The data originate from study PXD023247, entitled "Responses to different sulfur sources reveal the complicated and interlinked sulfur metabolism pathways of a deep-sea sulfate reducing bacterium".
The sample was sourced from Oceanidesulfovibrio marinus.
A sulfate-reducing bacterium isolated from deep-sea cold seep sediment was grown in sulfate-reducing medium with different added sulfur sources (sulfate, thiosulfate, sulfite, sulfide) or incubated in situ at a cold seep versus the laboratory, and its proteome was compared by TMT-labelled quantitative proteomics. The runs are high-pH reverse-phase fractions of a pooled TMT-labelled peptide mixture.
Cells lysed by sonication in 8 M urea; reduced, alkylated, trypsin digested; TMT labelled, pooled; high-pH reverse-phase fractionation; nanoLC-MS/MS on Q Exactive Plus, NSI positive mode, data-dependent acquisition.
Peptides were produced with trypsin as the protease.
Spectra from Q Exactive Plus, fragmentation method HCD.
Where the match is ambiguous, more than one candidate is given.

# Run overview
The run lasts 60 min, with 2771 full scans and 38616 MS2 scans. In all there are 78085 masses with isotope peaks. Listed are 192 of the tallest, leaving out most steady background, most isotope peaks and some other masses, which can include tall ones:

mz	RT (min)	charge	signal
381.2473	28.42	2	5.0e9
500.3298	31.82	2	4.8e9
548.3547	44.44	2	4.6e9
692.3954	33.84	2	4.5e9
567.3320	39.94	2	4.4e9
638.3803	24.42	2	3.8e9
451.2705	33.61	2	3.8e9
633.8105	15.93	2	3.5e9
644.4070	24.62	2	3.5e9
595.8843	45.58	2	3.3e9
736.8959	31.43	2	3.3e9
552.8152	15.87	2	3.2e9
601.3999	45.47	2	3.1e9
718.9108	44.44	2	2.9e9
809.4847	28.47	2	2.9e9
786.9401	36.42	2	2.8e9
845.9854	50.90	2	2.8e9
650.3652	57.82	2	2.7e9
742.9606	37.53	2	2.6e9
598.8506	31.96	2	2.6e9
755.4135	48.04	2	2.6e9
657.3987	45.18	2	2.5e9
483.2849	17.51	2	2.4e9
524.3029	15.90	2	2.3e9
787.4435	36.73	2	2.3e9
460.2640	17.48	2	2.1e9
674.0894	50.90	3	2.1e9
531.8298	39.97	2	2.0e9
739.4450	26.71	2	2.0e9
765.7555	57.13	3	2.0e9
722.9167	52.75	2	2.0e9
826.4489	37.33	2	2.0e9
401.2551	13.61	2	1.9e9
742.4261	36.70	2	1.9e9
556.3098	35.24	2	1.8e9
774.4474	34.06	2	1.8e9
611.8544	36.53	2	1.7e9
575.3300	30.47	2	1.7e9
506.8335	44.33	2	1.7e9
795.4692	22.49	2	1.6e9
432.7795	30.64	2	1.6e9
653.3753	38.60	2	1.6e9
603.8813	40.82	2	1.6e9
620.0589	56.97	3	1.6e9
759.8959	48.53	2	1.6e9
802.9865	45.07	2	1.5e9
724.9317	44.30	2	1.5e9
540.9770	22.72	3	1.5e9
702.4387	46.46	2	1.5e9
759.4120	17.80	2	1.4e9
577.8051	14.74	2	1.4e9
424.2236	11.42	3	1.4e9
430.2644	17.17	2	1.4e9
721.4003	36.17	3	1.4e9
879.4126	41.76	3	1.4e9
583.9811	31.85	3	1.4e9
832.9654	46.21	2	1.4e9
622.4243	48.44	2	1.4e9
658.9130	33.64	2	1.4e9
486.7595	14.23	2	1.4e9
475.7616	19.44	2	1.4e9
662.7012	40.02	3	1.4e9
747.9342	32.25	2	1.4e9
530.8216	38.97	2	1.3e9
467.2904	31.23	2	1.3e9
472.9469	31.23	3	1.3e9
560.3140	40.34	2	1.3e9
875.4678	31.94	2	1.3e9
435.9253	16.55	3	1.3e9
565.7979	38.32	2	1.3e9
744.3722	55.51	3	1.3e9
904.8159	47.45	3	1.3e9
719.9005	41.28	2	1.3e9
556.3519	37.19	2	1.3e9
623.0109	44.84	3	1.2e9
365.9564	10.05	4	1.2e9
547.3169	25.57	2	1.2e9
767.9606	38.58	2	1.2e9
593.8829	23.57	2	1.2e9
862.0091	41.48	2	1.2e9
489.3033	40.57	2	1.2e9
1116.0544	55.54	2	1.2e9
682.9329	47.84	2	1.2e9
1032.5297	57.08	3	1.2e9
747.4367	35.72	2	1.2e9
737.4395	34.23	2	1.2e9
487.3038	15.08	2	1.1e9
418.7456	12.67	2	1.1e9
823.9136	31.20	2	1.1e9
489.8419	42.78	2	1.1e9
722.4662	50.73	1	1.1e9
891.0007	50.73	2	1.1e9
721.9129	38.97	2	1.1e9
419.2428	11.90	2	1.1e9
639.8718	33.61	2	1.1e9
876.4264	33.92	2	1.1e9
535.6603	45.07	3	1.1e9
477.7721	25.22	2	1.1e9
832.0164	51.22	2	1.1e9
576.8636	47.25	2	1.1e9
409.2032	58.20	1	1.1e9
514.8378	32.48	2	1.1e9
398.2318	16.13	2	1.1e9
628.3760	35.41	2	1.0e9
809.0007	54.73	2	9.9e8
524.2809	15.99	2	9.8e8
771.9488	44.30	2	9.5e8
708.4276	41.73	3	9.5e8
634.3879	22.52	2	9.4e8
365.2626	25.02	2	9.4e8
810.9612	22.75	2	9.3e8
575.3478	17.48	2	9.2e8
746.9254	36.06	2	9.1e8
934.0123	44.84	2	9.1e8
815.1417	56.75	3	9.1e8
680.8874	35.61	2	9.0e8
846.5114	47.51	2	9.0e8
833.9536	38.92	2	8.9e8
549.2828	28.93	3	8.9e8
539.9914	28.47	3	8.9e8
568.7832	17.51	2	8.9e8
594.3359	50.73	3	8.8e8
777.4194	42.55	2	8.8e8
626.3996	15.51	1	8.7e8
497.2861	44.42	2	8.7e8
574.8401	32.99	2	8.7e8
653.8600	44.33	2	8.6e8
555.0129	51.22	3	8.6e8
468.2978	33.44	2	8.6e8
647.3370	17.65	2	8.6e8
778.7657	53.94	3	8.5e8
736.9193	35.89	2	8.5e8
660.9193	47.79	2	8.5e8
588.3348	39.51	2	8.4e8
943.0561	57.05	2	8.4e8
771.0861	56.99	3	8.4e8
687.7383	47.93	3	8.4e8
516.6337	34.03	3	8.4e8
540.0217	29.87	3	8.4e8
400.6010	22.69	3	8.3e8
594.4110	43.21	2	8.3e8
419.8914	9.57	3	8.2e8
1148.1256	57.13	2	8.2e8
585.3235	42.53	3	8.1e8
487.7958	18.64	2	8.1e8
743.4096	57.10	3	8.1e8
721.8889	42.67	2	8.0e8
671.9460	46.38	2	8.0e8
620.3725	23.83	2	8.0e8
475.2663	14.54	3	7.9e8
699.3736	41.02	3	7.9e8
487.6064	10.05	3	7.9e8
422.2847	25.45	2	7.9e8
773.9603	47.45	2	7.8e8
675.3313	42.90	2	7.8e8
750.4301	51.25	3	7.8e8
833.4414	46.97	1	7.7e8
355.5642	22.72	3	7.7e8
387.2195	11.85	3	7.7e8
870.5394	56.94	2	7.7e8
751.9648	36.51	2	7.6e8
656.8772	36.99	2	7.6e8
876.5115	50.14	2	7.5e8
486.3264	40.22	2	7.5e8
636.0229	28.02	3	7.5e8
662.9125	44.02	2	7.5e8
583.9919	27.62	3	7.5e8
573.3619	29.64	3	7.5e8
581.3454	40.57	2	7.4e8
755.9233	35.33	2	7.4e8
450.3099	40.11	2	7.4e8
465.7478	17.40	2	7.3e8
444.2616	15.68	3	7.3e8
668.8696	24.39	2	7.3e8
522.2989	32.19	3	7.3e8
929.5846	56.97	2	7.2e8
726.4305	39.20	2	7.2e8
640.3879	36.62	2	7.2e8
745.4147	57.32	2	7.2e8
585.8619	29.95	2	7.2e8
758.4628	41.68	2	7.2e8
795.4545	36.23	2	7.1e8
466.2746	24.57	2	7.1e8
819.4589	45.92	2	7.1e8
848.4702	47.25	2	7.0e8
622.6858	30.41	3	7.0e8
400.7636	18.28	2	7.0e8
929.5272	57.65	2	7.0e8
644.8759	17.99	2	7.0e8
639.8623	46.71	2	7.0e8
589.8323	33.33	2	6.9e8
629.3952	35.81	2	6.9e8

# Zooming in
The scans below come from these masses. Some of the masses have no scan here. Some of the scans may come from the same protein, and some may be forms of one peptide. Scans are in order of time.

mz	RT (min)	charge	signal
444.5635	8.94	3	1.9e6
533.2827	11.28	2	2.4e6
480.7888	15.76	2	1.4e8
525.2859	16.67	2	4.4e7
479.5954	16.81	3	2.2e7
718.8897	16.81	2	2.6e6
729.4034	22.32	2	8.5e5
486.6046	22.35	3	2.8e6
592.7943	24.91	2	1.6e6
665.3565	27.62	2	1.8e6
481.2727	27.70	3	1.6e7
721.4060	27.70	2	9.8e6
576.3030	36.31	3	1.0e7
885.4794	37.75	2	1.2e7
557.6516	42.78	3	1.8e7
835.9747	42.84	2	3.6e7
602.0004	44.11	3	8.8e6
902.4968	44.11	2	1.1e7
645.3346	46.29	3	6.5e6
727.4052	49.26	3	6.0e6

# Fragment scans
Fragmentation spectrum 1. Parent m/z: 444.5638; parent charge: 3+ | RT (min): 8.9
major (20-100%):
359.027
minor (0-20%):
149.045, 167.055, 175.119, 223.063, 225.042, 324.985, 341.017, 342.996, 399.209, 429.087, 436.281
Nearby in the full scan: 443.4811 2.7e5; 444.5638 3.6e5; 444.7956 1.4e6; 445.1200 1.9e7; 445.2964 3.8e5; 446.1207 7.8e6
Peptide candidates:
  (tmt)-SDTESALSHR | uncertain, 60%
Source protein: Helix-turn-helix domain-containing protein (E8L03_10230, A0ABX6NGM3), if the peptide is right
Peaks accounted for:
ion	m/z
y1	175.119
y3	399.209

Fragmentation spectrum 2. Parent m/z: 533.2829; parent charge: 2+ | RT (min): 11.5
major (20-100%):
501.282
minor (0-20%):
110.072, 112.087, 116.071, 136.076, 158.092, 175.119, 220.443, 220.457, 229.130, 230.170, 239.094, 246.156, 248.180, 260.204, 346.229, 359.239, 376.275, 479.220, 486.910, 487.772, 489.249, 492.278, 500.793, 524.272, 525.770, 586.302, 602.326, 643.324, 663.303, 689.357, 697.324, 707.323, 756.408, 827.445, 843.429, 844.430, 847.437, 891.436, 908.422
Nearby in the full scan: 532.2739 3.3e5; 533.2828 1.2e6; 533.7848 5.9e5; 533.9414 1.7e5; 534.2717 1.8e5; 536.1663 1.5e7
Peptide candidates:
  (tmt)-M(ox)SNELAR | secure, 99%
Source protein: Helix-turn-helix domain-containing protein (E8L03_10230, A0ABX6NGM3)
Peaks accounted for:
ion	m/z
imm. R-NH3	112.087
y1-NH3	158.092
y1	175.119
y2-NH3	229.130
whole tag	230.170
y2	246.156
y3	359.239
precursor-CH4SO++	501.282
precursor-H2O++	524.272
y5	602.326
b4-CH4SO	643.324
y6	689.357
b4	707.323
b5-CH4SO	756.408
b6-CH4SO	827.445
b6	891.436

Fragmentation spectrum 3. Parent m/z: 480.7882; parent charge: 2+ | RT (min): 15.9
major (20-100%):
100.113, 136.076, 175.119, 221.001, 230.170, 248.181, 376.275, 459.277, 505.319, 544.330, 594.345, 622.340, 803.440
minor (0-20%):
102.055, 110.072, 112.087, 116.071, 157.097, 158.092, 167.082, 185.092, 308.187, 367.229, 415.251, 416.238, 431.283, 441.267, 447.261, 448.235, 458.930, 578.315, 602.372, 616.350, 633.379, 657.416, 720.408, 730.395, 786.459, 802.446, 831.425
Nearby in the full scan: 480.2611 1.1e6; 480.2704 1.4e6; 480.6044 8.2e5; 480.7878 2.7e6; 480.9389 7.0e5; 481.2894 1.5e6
Peptide candidates:
  (tmt)-GVSAIER | uncertain, 40%
Source protein: Universal stress protein (DQK91_02470, A0A6P1ZNJ7), if the peptide is right
Peaks accounted for:
ion	m/z
imm. E	102.055
imm. R-NH3	112.087
y1-NH3	158.092
y1	175.119
whole tag	230.170
b4	544.330
b5	657.416
b6	786.459

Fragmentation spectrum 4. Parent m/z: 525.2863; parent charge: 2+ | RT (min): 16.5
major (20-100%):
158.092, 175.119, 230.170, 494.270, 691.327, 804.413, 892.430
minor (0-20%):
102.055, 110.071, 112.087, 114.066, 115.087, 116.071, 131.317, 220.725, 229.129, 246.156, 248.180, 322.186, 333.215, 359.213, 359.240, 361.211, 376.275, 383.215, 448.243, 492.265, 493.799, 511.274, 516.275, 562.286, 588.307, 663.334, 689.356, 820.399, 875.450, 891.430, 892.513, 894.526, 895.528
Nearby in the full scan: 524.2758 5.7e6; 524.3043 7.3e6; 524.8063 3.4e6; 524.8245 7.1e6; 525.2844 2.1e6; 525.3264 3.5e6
Relative to scan 2, the neutral mass is about 15.99 Da lighter. Shared peaks include scan 2's y1, y2, y3 and y6. Moved by the same mass: scan 2's b4 to 691.327, b6 to 875.450.
Peptide candidates:
  (tmt)-MSNELAR | secure, 99%
Source protein: Helix-turn-helix domain-containing protein (E8L03_10230, A0ABX6NGM3)
Peaks accounted for:
ion	m/z
imm. E	102.055
imm. R-NH3	112.087
y1-NH3	158.092
y1	175.119
y2-NH3	229.129
whole tag	230.170
y2	246.156
a1	333.215
y3	359.240
b1	361.211
b2	448.243
precursor-H2O++	516.275
b3	562.286
a4	663.334
y6	689.356
b4	691.327
b5	804.413
b6	875.450

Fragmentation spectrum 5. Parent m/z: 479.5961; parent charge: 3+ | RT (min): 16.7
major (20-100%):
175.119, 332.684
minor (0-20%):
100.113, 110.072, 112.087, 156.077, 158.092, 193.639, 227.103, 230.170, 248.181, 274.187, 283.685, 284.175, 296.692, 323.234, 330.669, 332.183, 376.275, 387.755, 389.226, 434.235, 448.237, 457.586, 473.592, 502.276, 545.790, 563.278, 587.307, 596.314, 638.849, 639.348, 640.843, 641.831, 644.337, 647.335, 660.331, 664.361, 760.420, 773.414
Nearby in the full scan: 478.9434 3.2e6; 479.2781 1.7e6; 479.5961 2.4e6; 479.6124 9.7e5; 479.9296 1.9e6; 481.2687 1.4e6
Peptide candidates:
  (tmt)-RYDLPESTAR | secure, 99%
Source protein: Helix-turn-helix domain-containing protein (E8L03_10230, A0ABX6NGM3)
Peaks accounted for:
ion	m/z
imm. R-NH3	112.087
y1-NH3	158.092
y1	175.119
b1++	193.639
internal PE	227.103
whole tag	230.170
y6++	330.669
b3++	332.684
b4++	389.226
y4	434.235
precursor-H2O+++	473.592
b6++	502.276
b7++	545.790
y5	563.278
b8-H2O++	587.307
b8++	596.314
b3-NH3	647.335
y6	660.331
b3	664.361
b4-NH3	760.420
y7	773.414

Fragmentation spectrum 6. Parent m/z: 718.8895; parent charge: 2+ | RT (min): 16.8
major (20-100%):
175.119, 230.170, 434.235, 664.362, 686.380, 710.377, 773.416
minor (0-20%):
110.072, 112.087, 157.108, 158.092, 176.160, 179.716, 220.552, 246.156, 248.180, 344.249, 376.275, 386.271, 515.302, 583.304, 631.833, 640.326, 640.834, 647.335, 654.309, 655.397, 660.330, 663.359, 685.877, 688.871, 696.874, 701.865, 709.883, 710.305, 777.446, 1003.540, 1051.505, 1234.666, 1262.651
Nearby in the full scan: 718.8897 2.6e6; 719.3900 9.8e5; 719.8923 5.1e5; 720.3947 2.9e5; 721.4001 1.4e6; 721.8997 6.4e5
The same neutral mass as scan 5, in a different charge state and at about the same time. Shared peaks include that scan's b3, y1, y4, y6 and y7.
Peptide candidates:
  (tmt)-RYDLPESTAR | secure, 99%
Source protein: Helix-turn-helix domain-containing protein (E8L03_10230, A0ABX6NGM3)
Peaks accounted for:
ion	m/z
imm. R-NH3	112.087
y1-H2O	157.108
y1-NH3	158.092
y1	175.119
whole tag	230.170
y2	246.156
b1	386.271
y4	434.235
b9++	631.833
b3-NH3	647.335
y6	660.330
b3	664.362
precursor-H2O++	709.883
precursor-NH3++	710.377
y7	773.416
b4	777.446
b6	1003.540
y9	1051.505
a9	1234.666
b9	1262.651

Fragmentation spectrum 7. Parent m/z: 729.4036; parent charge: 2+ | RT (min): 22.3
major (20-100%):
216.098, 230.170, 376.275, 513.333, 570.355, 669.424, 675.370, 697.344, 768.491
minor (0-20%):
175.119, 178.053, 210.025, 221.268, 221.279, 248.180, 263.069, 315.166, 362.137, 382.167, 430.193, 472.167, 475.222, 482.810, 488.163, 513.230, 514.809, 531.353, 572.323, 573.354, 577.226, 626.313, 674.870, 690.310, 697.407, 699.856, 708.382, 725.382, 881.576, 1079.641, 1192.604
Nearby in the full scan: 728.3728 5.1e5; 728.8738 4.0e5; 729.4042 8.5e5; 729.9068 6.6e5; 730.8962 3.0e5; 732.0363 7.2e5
Peptide candidates:
  TNVDM(ox)IVVGHK(tmt) | secure, 99%
Source protein: Universal stress protein (DQK91_02470, A0A6P1ZNJ7)
Peaks accounted for:
ion	m/z
b2	216.098
whole tag	230.170
internal DM(ox)	263.069
b3	315.166
internal VDM(ox)	362.137
y1	376.275
b4	430.193
internal VDM(ox)I	475.222
y7-CH4SO++	482.810
b5-CH4SO	513.230
y2	513.333
y7++	514.809
y3	570.355
y8++	572.323
b5	577.226
b6-CH4SO	626.313
y4	669.424
b6	690.310
precursor-CH4SO++	697.407
b7-CH4SO	725.382
y5	768.491
y6	881.576
y8-CH4SO	1079.641

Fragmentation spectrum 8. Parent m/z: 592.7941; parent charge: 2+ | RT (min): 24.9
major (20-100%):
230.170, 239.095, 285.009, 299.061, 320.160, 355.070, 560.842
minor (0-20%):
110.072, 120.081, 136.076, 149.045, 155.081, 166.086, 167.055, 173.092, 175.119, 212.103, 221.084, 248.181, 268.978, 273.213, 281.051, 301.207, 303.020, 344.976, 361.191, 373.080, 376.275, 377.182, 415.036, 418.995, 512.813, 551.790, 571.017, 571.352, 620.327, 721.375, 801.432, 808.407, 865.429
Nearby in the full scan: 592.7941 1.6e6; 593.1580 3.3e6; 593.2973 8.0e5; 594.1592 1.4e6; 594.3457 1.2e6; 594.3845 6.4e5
Peptide candidates:
  (tmt)-AM(ox)TATSGPGF | secure, 99%
Source protein: 2-oxoacid:acceptor oxidoreductase subunit alpha (DQK91_11445, A0A6P1ZJ53)
Peaks accounted for:
ion	m/z
imm. F	120.081
y1	166.086
whole tag	230.170
a1	273.213
b1	301.207
y3	320.160
y4	377.182
b4	620.327
b5	721.375
b7-CH4SO	801.432
b6	808.407
b7	865.429

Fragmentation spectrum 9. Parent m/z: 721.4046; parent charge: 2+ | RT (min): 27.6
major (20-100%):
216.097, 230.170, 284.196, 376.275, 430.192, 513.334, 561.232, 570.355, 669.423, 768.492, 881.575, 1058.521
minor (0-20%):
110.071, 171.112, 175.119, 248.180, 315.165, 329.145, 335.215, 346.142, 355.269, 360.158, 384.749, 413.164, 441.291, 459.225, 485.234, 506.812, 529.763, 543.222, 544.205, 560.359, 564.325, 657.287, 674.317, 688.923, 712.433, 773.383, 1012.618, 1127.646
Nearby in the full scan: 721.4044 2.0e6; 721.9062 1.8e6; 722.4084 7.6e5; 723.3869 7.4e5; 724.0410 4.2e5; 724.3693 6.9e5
Relative to scan 7, this peptide measures about 16.00 Da lighter. The peaks in common include that scan's b3, b4, y1, y2, y3, y4, y5 and y6. Moved by the same mass, divided by the ion's charge: scan 7's b5 to 561.232, b6 to 674.317, y7++ to 506.812, y8++ to 564.325.
Peptide candidates:
  TNVDMIVVGHK(tmt) | secure, 99%
Source protein: Universal stress protein (DQK91_02470, A0A6P1ZNJ7)
Peaks accounted for:
ion	m/z
imm. H	110.071
b2	216.097
whole tag	230.170
b3	315.165
internal NVD	329.145
internal VDM	346.142
internal DMI	360.158
y1	376.275
y5++	384.749
b4-NH3	413.164
b4	430.192
y6++	441.291
internal VDMI	459.225
y7++	506.812
y2	513.334
b5-H2O	543.222
b5-NH3	544.205
b5	561.232
y8++	564.325
y3	570.355
b6-NH3	657.287
y4	669.423
b6	674.317
y5	768.492
b7	773.383
y6	881.575
y7	1012.618
y8	1127.646

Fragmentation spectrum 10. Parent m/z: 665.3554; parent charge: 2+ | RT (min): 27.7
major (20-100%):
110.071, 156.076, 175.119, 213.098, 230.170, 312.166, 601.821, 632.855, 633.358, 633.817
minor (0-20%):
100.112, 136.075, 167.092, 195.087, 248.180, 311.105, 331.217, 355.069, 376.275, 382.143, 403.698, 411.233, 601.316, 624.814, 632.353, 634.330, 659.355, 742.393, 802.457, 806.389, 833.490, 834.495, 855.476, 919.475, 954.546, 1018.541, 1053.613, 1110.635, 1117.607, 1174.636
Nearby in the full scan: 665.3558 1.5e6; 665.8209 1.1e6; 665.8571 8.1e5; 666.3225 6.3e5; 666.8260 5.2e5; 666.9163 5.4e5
Peptide candidates:
  (tmt)-TNVDM(ox)IVVGH | secure, 99%
Source protein: Universal stress protein (DQK91_02470, A0A6P1ZNJ7)
Peaks accounted for:
ion	m/z
imm. H	110.071
y1	156.076
y2-H2O	195.087
y2	213.098
whole tag	230.170
y3	312.166
b1	331.217
y4	411.233
precursor-CH4SO++	633.358
b4	659.355
b5-CH4SO	742.393
b5	806.389
b6-CH4SO	855.476
b6	919.475
b7-CH4SO	954.546
b7	1018.541
b8-CH4SO	1053.613
b9-CH4SO	1110.635
b8	1117.607
b9	1174.636

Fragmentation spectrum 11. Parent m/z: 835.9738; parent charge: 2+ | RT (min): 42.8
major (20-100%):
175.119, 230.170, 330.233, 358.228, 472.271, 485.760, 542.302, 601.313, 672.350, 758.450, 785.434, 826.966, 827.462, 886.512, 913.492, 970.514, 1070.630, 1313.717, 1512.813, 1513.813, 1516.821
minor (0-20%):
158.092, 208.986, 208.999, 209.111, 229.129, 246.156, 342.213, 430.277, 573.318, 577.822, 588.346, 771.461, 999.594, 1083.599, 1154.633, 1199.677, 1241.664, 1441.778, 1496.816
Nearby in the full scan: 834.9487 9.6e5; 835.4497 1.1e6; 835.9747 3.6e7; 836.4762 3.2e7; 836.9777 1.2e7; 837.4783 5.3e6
Peptide candidates:
  (tmt)-QNEALQGIASALAR | secure, 99%
Source protein: Helix-turn-helix domain-containing protein (E8L03_10230, A0ABX6NGM3)
Peaks accounted for:
ion	m/z
y1-NH3	158.092
y1	175.119
y2-NH3	229.129
whole tag	230.170
y2	246.156
a1	330.233
y3-NH3	342.213
b1	358.228
y4	430.277
b2	472.271
a3	573.318
y6	588.346
b3	601.313
b4	672.350
y8	758.450
b5	785.434
precursor-H2O++	826.966
precursor-NH3++	827.462
y9	886.512
b6	913.492
b7	970.514
y10	999.594
y11	1070.630
b8	1083.599
b9	1154.633
y12	1199.677
b10	1241.664
y13	1313.717
b13	1496.816

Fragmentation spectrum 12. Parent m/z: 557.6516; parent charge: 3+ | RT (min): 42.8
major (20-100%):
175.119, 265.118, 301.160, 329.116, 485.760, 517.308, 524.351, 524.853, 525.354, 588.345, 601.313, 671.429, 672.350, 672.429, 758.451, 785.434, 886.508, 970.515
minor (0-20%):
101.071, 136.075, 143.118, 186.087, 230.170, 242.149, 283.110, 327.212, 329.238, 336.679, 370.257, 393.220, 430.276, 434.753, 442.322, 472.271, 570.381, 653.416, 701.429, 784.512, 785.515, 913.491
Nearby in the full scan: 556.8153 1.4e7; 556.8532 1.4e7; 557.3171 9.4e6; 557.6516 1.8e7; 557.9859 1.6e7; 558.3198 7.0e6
The same neutral mass as scan 11, at another charge and at about the same time. Shared peaks include scan 11's b5, b6, b7, y1, y4, y6, y8 and y9.
Peptide candidates:
  (tmt)-QNEALQGIASALAR | secure, 99%
Source protein: Helix-turn-helix domain-containing protein (E8L03_10230, A0ABX6NGM3)
Peaks accounted for:
ion	m/z
imm. Q	101.071
y1	175.119
internal QG	186.087
whole tag	230.170
internal LQ	242.149
y4	430.276
y9-H2O++	434.753
b2	472.271
y5	517.308
y6	588.345
b3	601.313
b4	672.350
y7	701.429
y8	758.451
b5	785.434
y9	886.508
b6	913.491
b7	970.515

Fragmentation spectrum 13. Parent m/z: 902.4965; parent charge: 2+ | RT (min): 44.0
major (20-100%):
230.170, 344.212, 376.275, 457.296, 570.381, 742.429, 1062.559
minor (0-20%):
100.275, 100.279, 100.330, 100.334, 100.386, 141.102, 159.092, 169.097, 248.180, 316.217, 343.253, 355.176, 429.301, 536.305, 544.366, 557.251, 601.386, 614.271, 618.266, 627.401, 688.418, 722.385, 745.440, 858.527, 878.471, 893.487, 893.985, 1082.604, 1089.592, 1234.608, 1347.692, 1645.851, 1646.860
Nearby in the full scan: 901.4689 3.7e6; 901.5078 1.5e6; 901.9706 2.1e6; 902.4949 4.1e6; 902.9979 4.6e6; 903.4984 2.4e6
Peptide candidates:
  (tmt)-NILGDPSGVWC(cam)K(tmt) | secure, 99%
Source protein: Gfo/Idh/MocA family oxidoreductase (DQK91_08040, A0A6P1ZLS1)
Peaks accounted for:
ion	m/z
imm. W	159.092
whole tag	230.170
a1	316.217
b1	344.212
y1	376.275
a2	429.301
b2	457.296
y2	536.305
b3	570.381
b4	627.401
y3	722.385
b5	742.429
y5	878.471
precursor-H2O++	893.487
precursor-NH3++	893.985
y7	1062.559
b9	1082.604
y9	1234.608
y10	1347.692

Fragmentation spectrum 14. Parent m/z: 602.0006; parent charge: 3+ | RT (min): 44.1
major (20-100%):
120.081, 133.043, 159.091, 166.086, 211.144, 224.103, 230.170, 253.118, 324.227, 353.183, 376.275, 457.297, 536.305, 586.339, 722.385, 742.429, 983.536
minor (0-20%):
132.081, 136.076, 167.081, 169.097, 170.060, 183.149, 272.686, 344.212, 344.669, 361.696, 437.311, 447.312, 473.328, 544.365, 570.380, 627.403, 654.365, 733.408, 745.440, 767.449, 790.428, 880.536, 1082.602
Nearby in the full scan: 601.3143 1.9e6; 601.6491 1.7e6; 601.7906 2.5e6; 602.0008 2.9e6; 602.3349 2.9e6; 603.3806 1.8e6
Same neutral mass as scan 13, in a different charge state and at about the same time. The peaks in common include that scan's b2, b3, b4, b5, b9, y1, y2 and y3.
Peptide candidates:
  (tmt)-NILGDPSGVWC(cam)K(tmt) | secure, 99%
Source protein: Gfo/Idh/MocA family oxidoreductase (DQK91_08040, A0A6P1ZLS1)
Peaks accounted for:
ion	m/z
imm. C(cam)	133.043
imm. W	159.091
whole tag	230.170
b1	344.212
y3-NH3++	353.183
y3++	361.696
y1	376.275
b2	457.297
y2	536.305
b3	570.380
b4	627.403
y3	722.385
b5	742.429
b8	983.536
b9	1082.602

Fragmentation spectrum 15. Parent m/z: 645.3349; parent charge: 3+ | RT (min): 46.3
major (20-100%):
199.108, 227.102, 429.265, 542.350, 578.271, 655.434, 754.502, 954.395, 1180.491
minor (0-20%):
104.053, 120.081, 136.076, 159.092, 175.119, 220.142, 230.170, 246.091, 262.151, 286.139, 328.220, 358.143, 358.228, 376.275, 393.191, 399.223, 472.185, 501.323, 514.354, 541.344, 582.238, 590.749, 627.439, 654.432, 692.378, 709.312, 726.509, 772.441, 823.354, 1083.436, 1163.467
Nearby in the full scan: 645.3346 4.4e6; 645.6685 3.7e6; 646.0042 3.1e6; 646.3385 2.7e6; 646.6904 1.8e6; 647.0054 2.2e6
Peptide candidates:
  (tmt)-GAAILVPEMNMGQMSR | secure, 99%
Source protein: 2-oxoacid:acceptor oxidoreductase subunit alpha (DQK91_11445, A0A6P1ZJ53)
Peaks accounted for:
ion	m/z
imm. M	104.053
y1	175.119
internal PE-CO	199.108
internal PE	227.102
whole tag	230.170
internal MN	246.091
y2	262.151
internal PEM	358.143
b2	358.228
y3	393.191
b3	429.265
internal PEMN	472.185
a4	514.354
b4	542.350
y5	578.271
y10-NH3++	582.238
y10++	590.749
a5	627.439
b5	655.434
y6	709.312
a6	726.509
b6	754.502
y7	823.354
y8	954.395
y9	1083.436
y10-NH3	1163.467
y10	1180.491

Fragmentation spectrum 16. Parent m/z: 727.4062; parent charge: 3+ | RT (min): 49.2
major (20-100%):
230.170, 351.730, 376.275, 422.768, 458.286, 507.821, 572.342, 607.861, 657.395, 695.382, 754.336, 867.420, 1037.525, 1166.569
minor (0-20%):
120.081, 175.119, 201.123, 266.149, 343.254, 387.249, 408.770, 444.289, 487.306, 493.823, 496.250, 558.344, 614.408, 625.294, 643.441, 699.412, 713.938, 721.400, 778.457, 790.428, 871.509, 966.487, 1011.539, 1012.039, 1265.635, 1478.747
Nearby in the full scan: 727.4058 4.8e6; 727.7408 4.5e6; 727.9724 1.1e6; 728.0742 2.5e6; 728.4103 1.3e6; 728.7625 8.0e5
Peptide candidates:
  (tmt)-K(tmt)DAAAVEAVLEESFSR | secure, 99%
Source protein: Helix-turn-helix domain-containing protein (E8L03_10230, A0ABX6NGM3)
Peaks accounted for:
ion	m/z
imm. F	120.081
y1	175.119
whole tag	230.170
b2++	351.730
b3++	387.249
b4++	422.768
b5++	458.286
y4	496.250
b6++	507.821
b7++	572.342
b8++	607.861
y5	625.294
b9++	657.395
b10++	713.938
precursor-H2O+++	721.400
y6	754.336
b11++	778.457
y7	867.420
y8	966.487
y9	1037.525
y10	1166.569
y11	1265.635
y14	1478.747

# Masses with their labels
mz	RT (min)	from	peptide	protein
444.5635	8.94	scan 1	(tmt)-SDTESALSHR (uncertain)	Helix-turn-helix domain-containing protein (A0ABX6NGM3), if the peptide is right
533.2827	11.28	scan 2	(tmt)-M(ox)SNELAR	Helix-turn-helix domain-containing protein (A0ABX6NGM3)
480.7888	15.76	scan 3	(tmt)-GVSAIER (only a guess)	Universal stress protein (A0A6P1ZNJ7), if the peptide is right
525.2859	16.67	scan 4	(tmt)-MSNELAR	Helix-turn-helix domain-containing protein (A0ABX6NGM3)
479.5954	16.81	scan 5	(tmt)-RYDLPESTAR	Helix-turn-helix domain-containing protein (A0ABX6NGM3)
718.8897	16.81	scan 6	(tmt)-RYDLPESTAR	Helix-turn-helix domain-containing protein (A0ABX6NGM3)
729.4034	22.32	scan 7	TNVDM(ox)IVVGHK(tmt)	Universal stress protein (A0A6P1ZNJ7)
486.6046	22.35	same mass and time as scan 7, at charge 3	TNVDM(ox)IVVGHK(tmt)	Universal stress protein (A0A6P1ZNJ7)
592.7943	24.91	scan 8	(tmt)-AM(ox)TATSGPGF	2-oxoacid:acceptor oxidoreductase subunit alpha (A0A6P1ZJ53)
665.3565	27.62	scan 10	(tmt)-TNVDM(ox)IVVGH	Universal stress protein (A0A6P1ZNJ7)
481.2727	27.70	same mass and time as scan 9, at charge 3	TNVDMIVVGHK(tmt)	Universal stress protein (A0A6P1ZNJ7)
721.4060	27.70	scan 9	TNVDMIVVGHK(tmt)	Universal stress protein (A0A6P1ZNJ7)
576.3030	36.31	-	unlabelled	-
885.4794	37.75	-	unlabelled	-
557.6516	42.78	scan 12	(tmt)-QNEALQGIASALAR	Helix-turn-helix domain-containing protein (A0ABX6NGM3)
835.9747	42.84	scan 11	(tmt)-QNEALQGIASALAR	Helix-turn-helix domain-containing protein (A0ABX6NGM3)
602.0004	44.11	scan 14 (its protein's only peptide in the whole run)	(tmt)-NILGDPSGVWC(cam)K(tmt)	Gfo/Idh/MocA family oxidoreductase (A0A6P1ZLS1) (rests on one peptide)
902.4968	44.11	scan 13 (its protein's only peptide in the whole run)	(tmt)-NILGDPSGVWC(cam)K(tmt)	Gfo/Idh/MocA family oxidoreductase (A0A6P1ZLS1) (rests on one peptide)
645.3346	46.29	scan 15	(tmt)-GAAILVPEMNMGQMSR	2-oxoacid:acceptor oxidoreductase subunit alpha (A0A6P1ZJ53)
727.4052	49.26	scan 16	(tmt)-K(tmt)DAAAVEAVLEESFSR	Helix-turn-helix domain-containing protein (A0ABX6NGM3)

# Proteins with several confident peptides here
- Scans 2, 4, 5, 6, 11, 12 and 16: 4 peptides of Helix-turn-helix domain-containing protein (E8L03_10230, A0ABX6NGM3). These scans cover residues 22-31, 71-86, 123-136 and 161-167 of its 203 residues. Scan 1 may belong here too.
- Scans 7, 9 and 10: 2 peptides of Universal stress protein (DQK91_02470, A0A6P1ZNJ7). These scans cover residues 100-110 of its 139 residues. Scan 3 may belong here too.
- Scans 8 and 15: 2 peptides of 2-oxoacid:acceptor oxidoreductase subunit alpha (DQK91_11445, A0A6P1ZJ53). These scans cover residues 82-91 and 333-348 of its 383 residues.